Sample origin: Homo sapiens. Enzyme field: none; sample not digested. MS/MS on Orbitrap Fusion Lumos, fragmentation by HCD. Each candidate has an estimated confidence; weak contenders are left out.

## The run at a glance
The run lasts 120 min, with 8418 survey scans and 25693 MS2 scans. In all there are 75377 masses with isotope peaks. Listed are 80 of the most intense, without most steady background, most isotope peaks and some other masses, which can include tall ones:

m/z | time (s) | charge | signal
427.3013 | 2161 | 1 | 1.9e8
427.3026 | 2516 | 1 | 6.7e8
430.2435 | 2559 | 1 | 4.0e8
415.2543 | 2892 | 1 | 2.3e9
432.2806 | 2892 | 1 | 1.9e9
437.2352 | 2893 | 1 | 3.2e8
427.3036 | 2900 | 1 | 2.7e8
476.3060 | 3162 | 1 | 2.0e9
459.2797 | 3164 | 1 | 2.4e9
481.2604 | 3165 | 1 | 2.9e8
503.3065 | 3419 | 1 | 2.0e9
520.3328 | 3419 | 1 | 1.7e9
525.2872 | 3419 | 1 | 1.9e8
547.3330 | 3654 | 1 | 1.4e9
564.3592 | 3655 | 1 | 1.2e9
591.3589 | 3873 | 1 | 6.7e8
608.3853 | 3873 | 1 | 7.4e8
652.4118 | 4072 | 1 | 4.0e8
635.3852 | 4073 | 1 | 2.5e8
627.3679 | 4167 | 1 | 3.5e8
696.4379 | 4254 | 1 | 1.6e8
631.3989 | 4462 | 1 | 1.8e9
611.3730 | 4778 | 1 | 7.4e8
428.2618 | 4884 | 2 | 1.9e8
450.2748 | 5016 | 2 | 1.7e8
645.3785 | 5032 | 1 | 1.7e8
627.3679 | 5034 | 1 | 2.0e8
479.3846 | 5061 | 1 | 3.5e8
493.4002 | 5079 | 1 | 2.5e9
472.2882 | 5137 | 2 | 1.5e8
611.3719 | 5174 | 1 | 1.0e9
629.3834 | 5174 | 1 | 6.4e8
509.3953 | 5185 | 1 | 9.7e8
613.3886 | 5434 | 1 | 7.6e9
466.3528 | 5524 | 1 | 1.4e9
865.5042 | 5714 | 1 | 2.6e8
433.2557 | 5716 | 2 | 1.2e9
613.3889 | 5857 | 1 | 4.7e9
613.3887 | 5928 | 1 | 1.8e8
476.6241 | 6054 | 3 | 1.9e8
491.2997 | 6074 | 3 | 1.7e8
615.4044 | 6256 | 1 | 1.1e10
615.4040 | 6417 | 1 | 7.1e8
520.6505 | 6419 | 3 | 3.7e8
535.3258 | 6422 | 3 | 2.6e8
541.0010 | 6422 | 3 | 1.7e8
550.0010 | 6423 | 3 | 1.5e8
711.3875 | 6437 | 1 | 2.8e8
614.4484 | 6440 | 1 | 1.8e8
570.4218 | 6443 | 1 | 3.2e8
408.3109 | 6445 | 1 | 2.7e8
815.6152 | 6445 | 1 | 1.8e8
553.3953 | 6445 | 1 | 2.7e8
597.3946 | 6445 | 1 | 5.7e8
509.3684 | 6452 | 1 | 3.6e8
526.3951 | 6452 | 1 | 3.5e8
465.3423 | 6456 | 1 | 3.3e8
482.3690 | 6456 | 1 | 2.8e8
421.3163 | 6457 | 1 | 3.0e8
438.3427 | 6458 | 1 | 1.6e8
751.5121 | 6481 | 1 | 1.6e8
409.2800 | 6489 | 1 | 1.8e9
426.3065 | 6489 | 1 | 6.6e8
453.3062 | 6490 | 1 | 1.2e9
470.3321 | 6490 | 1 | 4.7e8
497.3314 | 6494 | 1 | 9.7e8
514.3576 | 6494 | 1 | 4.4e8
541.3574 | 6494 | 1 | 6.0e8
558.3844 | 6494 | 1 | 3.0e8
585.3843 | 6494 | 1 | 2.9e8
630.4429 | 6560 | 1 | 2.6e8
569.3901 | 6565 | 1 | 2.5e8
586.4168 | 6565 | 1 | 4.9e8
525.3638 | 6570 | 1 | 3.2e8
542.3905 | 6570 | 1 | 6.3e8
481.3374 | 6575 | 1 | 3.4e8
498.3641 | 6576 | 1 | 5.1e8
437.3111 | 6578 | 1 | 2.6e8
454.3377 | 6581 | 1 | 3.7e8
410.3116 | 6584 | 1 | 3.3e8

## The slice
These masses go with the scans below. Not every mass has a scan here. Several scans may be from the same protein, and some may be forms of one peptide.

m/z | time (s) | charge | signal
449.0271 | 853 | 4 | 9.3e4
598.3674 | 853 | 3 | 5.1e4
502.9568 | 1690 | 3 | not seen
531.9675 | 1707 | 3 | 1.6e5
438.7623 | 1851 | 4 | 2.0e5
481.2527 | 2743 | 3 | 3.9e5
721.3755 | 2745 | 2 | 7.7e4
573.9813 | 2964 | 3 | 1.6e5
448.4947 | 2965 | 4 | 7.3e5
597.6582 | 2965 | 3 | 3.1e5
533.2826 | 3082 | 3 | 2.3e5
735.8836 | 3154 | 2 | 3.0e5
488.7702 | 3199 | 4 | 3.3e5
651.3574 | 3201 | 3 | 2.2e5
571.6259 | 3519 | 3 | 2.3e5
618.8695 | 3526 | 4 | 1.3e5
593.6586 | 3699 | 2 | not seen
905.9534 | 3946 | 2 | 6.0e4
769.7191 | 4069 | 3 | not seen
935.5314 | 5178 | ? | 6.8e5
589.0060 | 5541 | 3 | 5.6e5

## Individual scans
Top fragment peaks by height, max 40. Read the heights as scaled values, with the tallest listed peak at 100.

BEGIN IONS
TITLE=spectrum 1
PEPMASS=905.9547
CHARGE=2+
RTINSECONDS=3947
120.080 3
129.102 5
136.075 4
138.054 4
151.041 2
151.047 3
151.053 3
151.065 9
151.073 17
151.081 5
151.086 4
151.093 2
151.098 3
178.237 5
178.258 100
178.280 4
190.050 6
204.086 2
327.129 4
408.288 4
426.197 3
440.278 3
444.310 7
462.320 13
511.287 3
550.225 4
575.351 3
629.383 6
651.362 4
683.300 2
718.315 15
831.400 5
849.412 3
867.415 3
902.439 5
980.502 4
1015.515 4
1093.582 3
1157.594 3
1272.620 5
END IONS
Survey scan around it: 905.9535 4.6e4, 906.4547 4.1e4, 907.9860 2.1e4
Peak identities: 550.225 [y5]; 718.315 [y7 +PA]; 831.400 [y8 +L]; 902.439 [y9 +A]; 1015.515 [y10 +L]; 1157.594 [y12 +AA]; 1272.620 [y13 +D]; 849.412 [y17^2+]; 980.502 [b10]; 1093.582 [b11 +L]; 136.075 [Y immonium]
Candidates, best first:
1. IPDNVDAALALPAHSYSG, fairly confident, 90%
From: Vitronectin (VTN, P04004)

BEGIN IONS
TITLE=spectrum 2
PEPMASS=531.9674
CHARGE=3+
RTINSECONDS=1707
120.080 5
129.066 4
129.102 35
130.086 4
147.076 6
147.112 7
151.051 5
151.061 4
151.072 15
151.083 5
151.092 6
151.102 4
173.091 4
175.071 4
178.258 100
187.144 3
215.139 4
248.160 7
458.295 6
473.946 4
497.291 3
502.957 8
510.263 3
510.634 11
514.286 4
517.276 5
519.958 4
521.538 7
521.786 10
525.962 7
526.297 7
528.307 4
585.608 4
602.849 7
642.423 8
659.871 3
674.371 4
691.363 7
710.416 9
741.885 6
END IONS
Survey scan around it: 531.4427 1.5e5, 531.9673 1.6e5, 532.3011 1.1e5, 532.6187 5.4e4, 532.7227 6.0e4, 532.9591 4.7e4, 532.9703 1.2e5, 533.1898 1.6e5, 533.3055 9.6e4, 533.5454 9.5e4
Peak identities: 147.112 [y1 +K]; 248.160 [y2 +T]; 458.295 [y4 +PL]; 642.423 [y6 +AL]; 602.849 [y11^2+]; 710.416 [y13^2+ +SK]; 473.946 [y13^3+]; 502.957 [y14^3+ +S]; 175.071 [b2 +SS]; 129.102 [y1-18]; 130.086 [y1-17]; 147.076 [a2]; 510.634 [precursor-64^3+]; 525.962 [precursor-18^3+]; 526.297 [precursor-18^3+ 13C]
Candidates, best first:
1. SSSKLSM[+15.9949]SKALPLTK, fairly confident, 90%
From: Polymerase delta-interacting protein 3 (POLDIP3, Q9BY77)

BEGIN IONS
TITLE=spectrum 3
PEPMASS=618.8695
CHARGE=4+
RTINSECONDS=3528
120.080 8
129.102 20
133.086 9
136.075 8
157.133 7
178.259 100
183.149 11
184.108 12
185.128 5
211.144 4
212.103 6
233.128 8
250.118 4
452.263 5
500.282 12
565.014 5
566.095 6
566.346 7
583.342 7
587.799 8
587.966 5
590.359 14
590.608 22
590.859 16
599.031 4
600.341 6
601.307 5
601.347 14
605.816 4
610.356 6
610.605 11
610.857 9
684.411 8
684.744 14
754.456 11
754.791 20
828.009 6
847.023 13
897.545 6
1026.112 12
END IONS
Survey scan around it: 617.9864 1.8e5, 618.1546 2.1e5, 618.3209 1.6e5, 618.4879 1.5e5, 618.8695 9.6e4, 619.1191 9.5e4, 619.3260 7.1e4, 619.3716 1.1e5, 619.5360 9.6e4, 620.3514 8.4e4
Peak identities: 500.282 [y4]; 847.023 [y15^2+]; 565.014 [y15^3+]; 897.545 [y16^2+ +T]; 1026.112 [y19^2+ +GTV]; 684.411 [y19^3+]; 754.456 [y21^3+ +PI]; 566.095 [y21^4+]; 590.359 [y22^4+ +P]; 212.103 [b2 +NP]; 129.102 [y1-18]; 184.108 [a2]; 566.346 [y21^4+ 13C]; 590.608 [y22^4+ 13C]; 590.859 [y22^4+ 13C2]; 684.744 [y19^3+ 13C]; 754.791 [y21^3+ 13C]
Candidates, best first:
1. NPPIGTVTPALKLTKTIQVPQQK, tentative, 60%
From: Polymerase delta-interacting protein 3 (POLDIP3, Q9BY77), if the peptide is right

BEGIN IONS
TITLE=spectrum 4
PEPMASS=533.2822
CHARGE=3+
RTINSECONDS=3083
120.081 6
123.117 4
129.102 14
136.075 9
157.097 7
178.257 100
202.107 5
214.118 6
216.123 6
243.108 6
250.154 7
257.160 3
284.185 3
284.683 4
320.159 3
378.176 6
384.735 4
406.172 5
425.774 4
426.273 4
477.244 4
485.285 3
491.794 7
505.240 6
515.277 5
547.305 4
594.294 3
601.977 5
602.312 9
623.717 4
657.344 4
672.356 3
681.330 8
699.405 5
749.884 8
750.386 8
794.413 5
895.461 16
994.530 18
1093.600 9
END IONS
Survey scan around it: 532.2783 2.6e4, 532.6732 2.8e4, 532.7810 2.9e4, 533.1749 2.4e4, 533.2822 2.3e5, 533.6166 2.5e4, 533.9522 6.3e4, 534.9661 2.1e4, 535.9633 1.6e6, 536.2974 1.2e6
Peak identities: 243.108 [y2 +HS]; 594.294 [y5 +HTI]; 681.330 [y6 +S]; 794.413 [y7 +I]; 895.461 [y8 +T]; 994.530 [y9 +V]; 1093.600 [y10 +V]; 547.305 [y10^2+]; 657.344 [y12^2+ +GY]; 749.884 [y15^2+ +GGA]; 157.097 [b2 +VG]; 214.118 [b3 +G]; 505.240 [b6 +AGY]; 129.102 [a2]; 477.244 [a6]; 320.159 [int(GYV)]; 136.075 [Y immonium]; 750.386 [y15^2+ 13C]
Candidates, best first:
1. VGGAGYVVTISHTIHS, confident, 99%
From: VWFA and cache domain-containing protein 1 (CACHD1, Q5VU97)

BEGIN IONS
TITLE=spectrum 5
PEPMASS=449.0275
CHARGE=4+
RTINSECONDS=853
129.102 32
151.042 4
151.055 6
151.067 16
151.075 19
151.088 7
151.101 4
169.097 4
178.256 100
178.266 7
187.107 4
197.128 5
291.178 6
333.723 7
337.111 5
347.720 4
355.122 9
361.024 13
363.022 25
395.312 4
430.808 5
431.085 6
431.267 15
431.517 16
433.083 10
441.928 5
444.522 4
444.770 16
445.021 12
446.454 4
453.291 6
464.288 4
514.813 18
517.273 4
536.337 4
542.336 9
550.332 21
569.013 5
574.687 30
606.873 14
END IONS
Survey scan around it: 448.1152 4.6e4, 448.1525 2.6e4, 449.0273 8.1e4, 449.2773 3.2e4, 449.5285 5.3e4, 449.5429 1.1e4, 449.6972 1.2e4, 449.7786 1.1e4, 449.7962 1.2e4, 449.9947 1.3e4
Peak identities: 187.107 [y2 +PA]; 464.288 [y9^2+]; 514.813 [y10^2+ +T]; 550.332 [y11^2+ +A]; 606.873 [y12^2+ +L]; 542.336 [y15^3+ +RKQ]; 574.687 [y16^3+ +P]; 431.267 [y16^4+]; 169.097 [b2 +AP]; 453.291 [b4 +RK]; 291.178 [b5^2+ +Q]; 347.720 [b6^2+ +L]; 536.337 [b15^3+]; 151.088 [b2-18]; 444.522 [precursor-18^4+]; 444.770 [precursor-17^4+]; 431.517 [y16^4+ 13C]; 445.021 [precursor-17^4+ 13C]
Candidates, best first:
1. APRKQLATKVARKSAPA, confident, 99%
From: Histone H3.1t (H3-4, Q16695)

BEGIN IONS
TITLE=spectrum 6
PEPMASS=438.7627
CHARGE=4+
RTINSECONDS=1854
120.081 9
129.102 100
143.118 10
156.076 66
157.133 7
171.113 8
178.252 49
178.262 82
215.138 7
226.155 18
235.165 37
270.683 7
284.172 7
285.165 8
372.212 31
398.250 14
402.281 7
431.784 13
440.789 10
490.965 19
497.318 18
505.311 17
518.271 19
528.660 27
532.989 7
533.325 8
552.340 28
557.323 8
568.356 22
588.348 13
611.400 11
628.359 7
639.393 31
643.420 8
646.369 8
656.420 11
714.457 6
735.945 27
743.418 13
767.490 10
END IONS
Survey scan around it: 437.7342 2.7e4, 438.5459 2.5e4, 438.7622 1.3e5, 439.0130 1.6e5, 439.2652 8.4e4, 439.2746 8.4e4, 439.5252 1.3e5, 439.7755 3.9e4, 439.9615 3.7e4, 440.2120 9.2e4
Peak identities: 156.076 [y1 +H]; 284.172 [y2 +K]; 518.271 [y4 +SF]; 646.369 [y5 +K]; 743.418 [y6 +P]; 372.212 [y6^2+]; 557.323 [y9^2+ +KLE]; 628.359 [y11^2+ +AA]; 285.165 [b3 +GAR]; 398.250 [b4 +L]; 497.318 [b5 +V]; 568.356 [b6 +A]; 639.393 [b7 +A]; 767.490 [b8 +K]; 440.789 [b9^2+ +L]; 505.311 [b10^2+ +E]; 532.989 [b15^3+]; 431.784 [b9-18^2+]; 611.400 [a7]; 588.348 [int(PKSFK)]; 120.081 [F immonium]; 533.325 [b15^3+ 13C]
Candidates, best first:
1. GARLVAAKLEPKSFKH, confident, 99%
From: Transmembrane 9 superfamily member 2 (TM9SF2, Q99805)

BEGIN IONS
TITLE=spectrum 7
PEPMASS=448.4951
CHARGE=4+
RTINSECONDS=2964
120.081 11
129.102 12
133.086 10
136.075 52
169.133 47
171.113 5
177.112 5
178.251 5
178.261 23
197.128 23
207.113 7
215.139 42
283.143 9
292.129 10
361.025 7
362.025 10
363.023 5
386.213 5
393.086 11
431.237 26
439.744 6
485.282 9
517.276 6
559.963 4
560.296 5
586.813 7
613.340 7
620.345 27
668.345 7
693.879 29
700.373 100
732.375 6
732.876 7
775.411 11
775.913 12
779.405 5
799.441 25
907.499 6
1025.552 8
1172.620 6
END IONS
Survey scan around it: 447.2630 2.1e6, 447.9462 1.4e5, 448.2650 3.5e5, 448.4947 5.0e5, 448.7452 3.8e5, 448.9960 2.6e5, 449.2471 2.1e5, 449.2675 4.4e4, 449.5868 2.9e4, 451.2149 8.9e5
Peak identities: 215.139 [y2 +PV]; 779.405 [y7]; 907.499 [y8 +K]; 620.345 [y11^2+ +GFK]; 693.879 [y12^2+ +F]; 775.411 [y13^2+ +Y]; 517.276 [y13^3+]; 559.963 [y15^3+ +GA]; 171.113 [b2 +IG]; 197.128 [y2-18]; 292.129 [int(GAY)]; 120.081 [F immonium]; 136.075 [Y immonium]; 560.296 [y15^3+ 13C]; 775.913 [y13^2+ 13C]
Candidates, best first:
1. IGAYFGFKKNAIEHPV, confident, 99%
From: Transmembrane 9 superfamily member 2 (TM9SF2, Q99805)

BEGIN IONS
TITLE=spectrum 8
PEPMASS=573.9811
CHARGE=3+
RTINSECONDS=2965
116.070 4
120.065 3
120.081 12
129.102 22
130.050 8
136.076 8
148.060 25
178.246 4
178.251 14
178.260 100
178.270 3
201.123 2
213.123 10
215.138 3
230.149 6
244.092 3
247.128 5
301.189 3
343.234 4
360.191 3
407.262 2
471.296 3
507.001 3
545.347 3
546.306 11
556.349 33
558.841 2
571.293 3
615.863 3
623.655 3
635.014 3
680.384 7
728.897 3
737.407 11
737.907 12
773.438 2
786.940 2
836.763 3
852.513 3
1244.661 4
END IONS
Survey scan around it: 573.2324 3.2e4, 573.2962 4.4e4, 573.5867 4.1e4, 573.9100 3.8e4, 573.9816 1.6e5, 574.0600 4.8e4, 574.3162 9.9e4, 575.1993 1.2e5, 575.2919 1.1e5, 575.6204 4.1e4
Peak identities: 148.060 [y1 +E]; 247.128 [y2 +V]; 230.149 [b2 +TK]; 343.234 [b3 +L]; 558.841 [b10^2+]; 615.863 [b11^2+ +N]; 680.384 [b12^2+ +E]; 737.407 [b13^2+ +N]; 786.940 [b14^2+ +V]; 130.050 [y1-18]; 213.123 [b2-17]; 728.897 [b13-17^2+]; 120.081 [F immonium]; 737.907 [b13^2+ 13C]
Candidates, best first:
1. TKLFTAKLNVNENVE, confident, 99%
From: Receptor-type tyrosine-protein phosphatase C (PTPRC, P08575)

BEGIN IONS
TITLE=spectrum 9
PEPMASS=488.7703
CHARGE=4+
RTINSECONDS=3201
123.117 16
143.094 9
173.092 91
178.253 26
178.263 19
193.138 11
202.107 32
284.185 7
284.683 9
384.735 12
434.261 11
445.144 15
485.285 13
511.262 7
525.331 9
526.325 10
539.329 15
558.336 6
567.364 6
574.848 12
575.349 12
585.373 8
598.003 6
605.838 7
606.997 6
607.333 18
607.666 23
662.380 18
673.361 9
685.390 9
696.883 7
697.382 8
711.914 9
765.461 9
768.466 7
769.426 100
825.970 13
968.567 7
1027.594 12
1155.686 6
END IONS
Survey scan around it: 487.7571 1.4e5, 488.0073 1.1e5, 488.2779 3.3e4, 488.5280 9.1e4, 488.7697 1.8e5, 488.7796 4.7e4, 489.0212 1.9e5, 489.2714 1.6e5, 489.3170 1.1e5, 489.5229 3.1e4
Peak identities: 173.092 [y2 +PG]; 511.262 [b5]; 605.838 [b11^2+]; 662.380 [b12^2+ +L]; 711.914 [b13^2+ +V]; 769.426 [b14^2+ +D]; 825.970 [b15^2+ +L]
Candidates, best first:
1. ASSHKYVPRAILVDLEPG, fairly confident, 90%
From: Tubulin beta-3 chain (TUBB3, Q13509)

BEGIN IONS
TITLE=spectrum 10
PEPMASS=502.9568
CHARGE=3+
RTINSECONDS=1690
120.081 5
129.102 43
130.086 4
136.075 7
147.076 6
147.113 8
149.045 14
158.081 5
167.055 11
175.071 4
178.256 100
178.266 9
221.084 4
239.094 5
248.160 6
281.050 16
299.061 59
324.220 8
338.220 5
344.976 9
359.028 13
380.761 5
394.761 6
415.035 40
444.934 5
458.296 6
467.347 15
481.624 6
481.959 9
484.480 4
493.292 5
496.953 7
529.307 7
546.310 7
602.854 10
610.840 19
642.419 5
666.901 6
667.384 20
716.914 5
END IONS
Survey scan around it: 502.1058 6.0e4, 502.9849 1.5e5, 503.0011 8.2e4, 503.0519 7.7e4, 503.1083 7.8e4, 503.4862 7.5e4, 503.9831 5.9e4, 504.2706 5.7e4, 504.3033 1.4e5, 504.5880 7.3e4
Against scan 2, the neutral mass is about 87.03 Da lighter. Shared peaks include scan 2's b2, y1, y2, y4, y6 and y11^2+. Shifted by that mass, divided by the ion's charge: that scan's y13^2+ to 666.901 (y12^2+ here), y13^3+ to 444.934 (y12^3+ here).
Peak identities: 147.113 [y1 +K]; 248.160 [y2 +T]; 458.296 [y4 +PL]; 642.419 [y6 +AL]; 546.310 [y10^2+]; 602.854 [y11^2+ +L]; 666.901 [y12^2+ +K]; 444.934 [y12^3+]; 175.071 [b2 +SS]; 129.102 [y1-18]; 130.086 [y1-17]; 147.076 [a2]; 481.624 [precursor-64^3+]; 496.953 [precursor-18^3+]; 481.959 [precursor-64^3+ 13C]
Candidates, best first:
1. SSKLSM[+15.9949]SKALPLTK, fairly confident, 90%
From: Polymerase delta-interacting protein 3 (POLDIP3, Q9BY77)

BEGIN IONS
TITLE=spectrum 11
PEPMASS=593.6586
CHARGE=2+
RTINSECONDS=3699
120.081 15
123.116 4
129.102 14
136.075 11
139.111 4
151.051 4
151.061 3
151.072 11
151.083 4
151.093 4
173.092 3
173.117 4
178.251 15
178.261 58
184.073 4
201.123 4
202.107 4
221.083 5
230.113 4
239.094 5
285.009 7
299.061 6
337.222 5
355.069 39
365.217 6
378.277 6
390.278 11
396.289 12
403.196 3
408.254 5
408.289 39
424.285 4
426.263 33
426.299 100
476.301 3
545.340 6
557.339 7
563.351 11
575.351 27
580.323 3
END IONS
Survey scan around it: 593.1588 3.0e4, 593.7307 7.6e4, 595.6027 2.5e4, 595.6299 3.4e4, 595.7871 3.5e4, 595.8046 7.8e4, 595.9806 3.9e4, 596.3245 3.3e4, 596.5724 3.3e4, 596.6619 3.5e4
Peak identities: none made
Candidates, best first: no reliable match

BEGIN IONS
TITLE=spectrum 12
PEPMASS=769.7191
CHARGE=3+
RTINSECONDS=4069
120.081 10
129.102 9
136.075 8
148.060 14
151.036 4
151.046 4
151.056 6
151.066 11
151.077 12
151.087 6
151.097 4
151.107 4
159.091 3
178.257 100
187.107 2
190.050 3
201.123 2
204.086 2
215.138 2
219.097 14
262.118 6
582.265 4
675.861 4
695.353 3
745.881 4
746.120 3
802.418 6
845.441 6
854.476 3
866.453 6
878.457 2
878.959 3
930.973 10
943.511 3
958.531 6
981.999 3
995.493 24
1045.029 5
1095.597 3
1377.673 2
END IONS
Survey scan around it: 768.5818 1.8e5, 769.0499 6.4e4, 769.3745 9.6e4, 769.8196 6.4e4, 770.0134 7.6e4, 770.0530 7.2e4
Peak identities: 148.060 [y1 +E]; 219.097 [y2 +A]; 262.118 [b2 +FN]; 1377.673 [b11]; 745.881 [b12^2+ +L]; 802.418 [b13^2+ +L]; 866.453 [b14^2+ +Q]; 930.973 [b15^2+ +E]; 995.493 [b16^2+ +E]; 1045.029 [b17^2+ +V]; 120.081 [F immonium]; 136.075 [Y immonium]; 159.091 [W immonium]
Candidates, best first:
1. FNYWSISSRHVLLQEEVAE, confident, 99%
From: Protein GOLM2 (GOLM2, Q6P4E1)

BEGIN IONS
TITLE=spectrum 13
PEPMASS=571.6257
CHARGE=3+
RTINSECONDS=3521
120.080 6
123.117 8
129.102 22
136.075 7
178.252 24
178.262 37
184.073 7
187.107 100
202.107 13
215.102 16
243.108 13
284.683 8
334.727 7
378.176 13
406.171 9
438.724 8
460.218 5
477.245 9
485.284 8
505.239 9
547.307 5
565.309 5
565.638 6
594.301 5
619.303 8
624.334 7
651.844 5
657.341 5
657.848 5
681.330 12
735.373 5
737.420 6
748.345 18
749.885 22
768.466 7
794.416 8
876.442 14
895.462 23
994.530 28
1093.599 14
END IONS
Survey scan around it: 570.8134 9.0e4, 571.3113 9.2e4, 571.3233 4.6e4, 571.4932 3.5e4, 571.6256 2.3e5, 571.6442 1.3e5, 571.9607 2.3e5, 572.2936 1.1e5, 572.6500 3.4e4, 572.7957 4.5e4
Relative to scan 4, this peptide measures about 115.03 Da heavier. Recurring here: that scan's y6, y7, y8, y9, y10, y10^2+, y12^2+ and y15^2+.
Peak identities: 243.108 [y2 +HS]; 594.301 [y5 +HTI]; 681.330 [y6 +S]; 794.416 [y7 +I]; 895.462 [y8 +T]; 994.530 [y9 +V]; 1093.599 [y10 +V]; 547.307 [y10^2+]; 657.341 [y12^2+ +GY]; 749.885 [y15^2+ +GGA]; 215.102 [b2 +DV]; 187.107 [a2]; 136.075 [Y immonium]; 657.848 [y12^2+ 13C]
Candidates, best first:
1. DVGGAGYVVTISHTIHS, confident, 99%
From: VWFA and cache domain-containing protein 1 (CACHD1, Q5VU97)

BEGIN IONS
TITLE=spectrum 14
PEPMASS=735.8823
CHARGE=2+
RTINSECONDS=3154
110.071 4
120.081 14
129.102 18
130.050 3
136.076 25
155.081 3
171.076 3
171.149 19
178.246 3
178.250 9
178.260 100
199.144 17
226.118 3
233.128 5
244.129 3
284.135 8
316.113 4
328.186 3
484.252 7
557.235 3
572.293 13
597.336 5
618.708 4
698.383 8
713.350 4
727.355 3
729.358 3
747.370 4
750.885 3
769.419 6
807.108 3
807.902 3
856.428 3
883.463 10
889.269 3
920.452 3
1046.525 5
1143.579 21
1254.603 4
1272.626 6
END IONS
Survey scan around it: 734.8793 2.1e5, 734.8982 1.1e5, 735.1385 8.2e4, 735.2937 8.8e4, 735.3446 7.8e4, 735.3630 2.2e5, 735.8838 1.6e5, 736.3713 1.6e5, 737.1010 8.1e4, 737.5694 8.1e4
Peak identities: 284.135 [y2 +HQ]; 484.252 [y4 +SI]; 597.336 [y5 +L]; 698.383 [y6 +T]; 769.419 [y7 +A]; 883.463 [y8 +N]; 1046.525 [y9 +Y]; 1143.579 [y10 +P]; 572.293 [y10^2+]; 1272.626 [y11 +E]; 199.144 [b2 +VV]; 328.186 [b3 +E]; 130.050 [y1-17]; 1254.603 [y11-18]; 171.149 [a2]; 110.071 [H immonium]; 136.076 [Y immonium]
Candidates, best first:
1. VVEPYNATLSIHQ, confident, 99%
From: Tubulin beta-3 chain (TUBB3, Q13509)

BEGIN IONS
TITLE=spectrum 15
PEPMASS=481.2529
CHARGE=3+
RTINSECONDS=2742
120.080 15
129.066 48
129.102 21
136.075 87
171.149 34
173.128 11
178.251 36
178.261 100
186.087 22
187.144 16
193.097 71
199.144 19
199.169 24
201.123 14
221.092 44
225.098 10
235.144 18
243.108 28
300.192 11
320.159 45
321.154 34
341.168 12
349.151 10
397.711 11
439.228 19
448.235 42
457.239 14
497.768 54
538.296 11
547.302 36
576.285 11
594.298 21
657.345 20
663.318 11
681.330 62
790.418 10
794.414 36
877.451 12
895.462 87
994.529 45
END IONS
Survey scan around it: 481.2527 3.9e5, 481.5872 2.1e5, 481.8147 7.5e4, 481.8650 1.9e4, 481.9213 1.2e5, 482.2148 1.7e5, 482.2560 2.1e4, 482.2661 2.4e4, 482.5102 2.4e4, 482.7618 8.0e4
Compared with scan 4, this peptide measures about 156.09 Da lighter. The peaks in common include scan 4's y2, y5, y6, y7, y8, y9, y10^2+ and y12^2+. Moved by the same mass: scan 4's b6 to 349.151 (b4 here).
Peak identities: 243.108 [y2 +HS]; 457.239 [y4 +TI]; 594.298 [y5 +H]; 681.330 [y6 +S]; 341.168 [y6^2+]; 794.414 [y7 +I]; 397.711 [y7^2+]; 895.462 [y8 +T]; 448.235 [y8^2+]; 994.529 [y9 +V]; 497.768 [y9^2+]; 547.302 [y10^2+ +V]; 657.345 [y12^2+ +GY]; 129.066 [b2 +GA]; 186.087 [b3 +G]; 349.151 [b4 +Y]; 225.098 [y2-18]; 439.228 [y4-18]; 576.285 [y5-18]; 663.318 [y6-18]; 877.451 [y8-18]; 538.296 [y10-18^2+]; 321.154 [a4]; 171.149 [int(VV-28)]; 173.128 [int(VT-28)]; 193.097 [int(GY-28)]; 199.144 [int(VV)]; 201.123 [int(VT)]; 221.092 [int(GY)]; 300.192 [int(VVT)]; 320.159 [int(GYV)]; 136.075 [Y immonium]
Candidates, best first:
1. GAGYVVTISHTIHS, confident, 99%
From: VWFA and cache domain-containing protein 1 (CACHD1, Q5VU97)

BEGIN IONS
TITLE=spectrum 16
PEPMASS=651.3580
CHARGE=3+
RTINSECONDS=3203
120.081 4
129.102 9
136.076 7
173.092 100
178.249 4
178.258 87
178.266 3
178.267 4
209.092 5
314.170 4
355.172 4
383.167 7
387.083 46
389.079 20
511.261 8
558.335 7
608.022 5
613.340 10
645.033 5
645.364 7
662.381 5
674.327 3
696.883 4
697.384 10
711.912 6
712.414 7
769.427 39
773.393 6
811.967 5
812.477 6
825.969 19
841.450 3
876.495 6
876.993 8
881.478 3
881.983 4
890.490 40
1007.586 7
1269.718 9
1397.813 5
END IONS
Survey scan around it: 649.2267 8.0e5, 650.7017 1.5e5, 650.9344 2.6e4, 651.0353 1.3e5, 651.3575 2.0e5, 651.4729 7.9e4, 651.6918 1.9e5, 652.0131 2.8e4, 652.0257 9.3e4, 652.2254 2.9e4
The same neutral mass as scan 9, at another charge and at about the same time. The peaks in common include that scan's b5, b12^2+, b13^2+, b14^2+, b15^2+ and y2.
Peak identities: 173.092 [y2 +PG]; 383.167 [b4]; 511.261 [b5 +K]; 674.327 [b6 +Y]; 773.393 [b7 +V]; 662.381 [b12^2+]; 711.912 [b13^2+ +V]; 769.427 [b14^2+ +D]; 825.969 [b15^2+ +L]; 890.490 [b16^2+ +E]; 881.478 [b16-18^2+]; 881.983 [b16-17^2+]; 355.172 [a4]; 136.076 [Y immonium]; 712.414 [b13^2+ 13C]
Candidates, best first:
1. ASSHKYVPRAILVDLEPG, confident, 99%
From: Tubulin beta-3 chain (TUBB3, Q13509)

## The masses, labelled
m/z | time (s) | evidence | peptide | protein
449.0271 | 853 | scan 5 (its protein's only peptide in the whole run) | APRKQLATKVARKSAPA | H3-4 (rests on one peptide)
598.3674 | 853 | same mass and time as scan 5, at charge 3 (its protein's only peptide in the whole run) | APRKQLATKVARKSAPA | H3-4 (rests on one peptide)
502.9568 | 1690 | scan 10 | SSKLSM[+15.9949]SKALPLTK | POLDIP3
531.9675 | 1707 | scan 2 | SSSKLSM[+15.9949]SKALPLTK | POLDIP3
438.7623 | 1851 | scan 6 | GARLVAAKLEPKSFKH | TM9SF2
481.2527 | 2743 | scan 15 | GAGYVVTISHTIHS | CACHD1
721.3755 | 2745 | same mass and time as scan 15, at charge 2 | GAGYVVTISHTIHS | CACHD1
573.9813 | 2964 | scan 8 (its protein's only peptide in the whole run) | TKLFTAKLNVNENVE | PTPRC (rests on one peptide)
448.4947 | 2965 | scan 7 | IGAYFGFKKNAIEHPV | TM9SF2
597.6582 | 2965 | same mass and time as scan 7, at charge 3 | IGAYFGFKKNAIEHPV | TM9SF2
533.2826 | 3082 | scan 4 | VGGAGYVVTISHTIHS | CACHD1
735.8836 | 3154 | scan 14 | VVEPYNATLSIHQ | TUBB3
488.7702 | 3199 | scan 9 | ASSHKYVPRAILVDLEPG | TUBB3
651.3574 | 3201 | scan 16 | ASSHKYVPRAILVDLEPG | TUBB3
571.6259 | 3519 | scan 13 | DVGGAGYVVTISHTIHS | CACHD1
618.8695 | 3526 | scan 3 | NPPIGTVTPALKLTKTIQVPQQK (uncertain) | POLDIP3, if the peptide is right
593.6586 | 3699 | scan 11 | unknown | -
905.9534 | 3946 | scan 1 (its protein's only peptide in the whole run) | IPDNVDAALALPAHSYSG | VTN (rests on one peptide)
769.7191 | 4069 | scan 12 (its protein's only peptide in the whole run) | FNYWSISSRHVLLQEEVAE | GOLM2 (rests on one peptide)
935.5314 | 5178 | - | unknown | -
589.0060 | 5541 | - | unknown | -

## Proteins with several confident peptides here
- Scans 2 and 10: 2 peptides of Polymerase delta-interacting protein 3 (POLDIP3, Q9BY77). These scans cover residues 215-229 of its 421 residues. Scan 3 may belong here too.
- Scans 4, 13 and 15: 3 peptides of VWFA and cache domain-containing protein 1 (CACHD1, Q5VU97). These scans cover residues 778-794 of its 1274 residues.
- Scans 6 and 7: 2 peptides of Transmembrane 9 superfamily member 2 (TM9SF2, Q99805). These scans cover residues 227-242 and 487-502 of its 663 residues.
- Scans 9, 14 and 16: 2 peptides of Tubulin beta-3 chain (TUBB3, Q13509). These scans cover residues 54-71 and 179-191 of its 450 residues.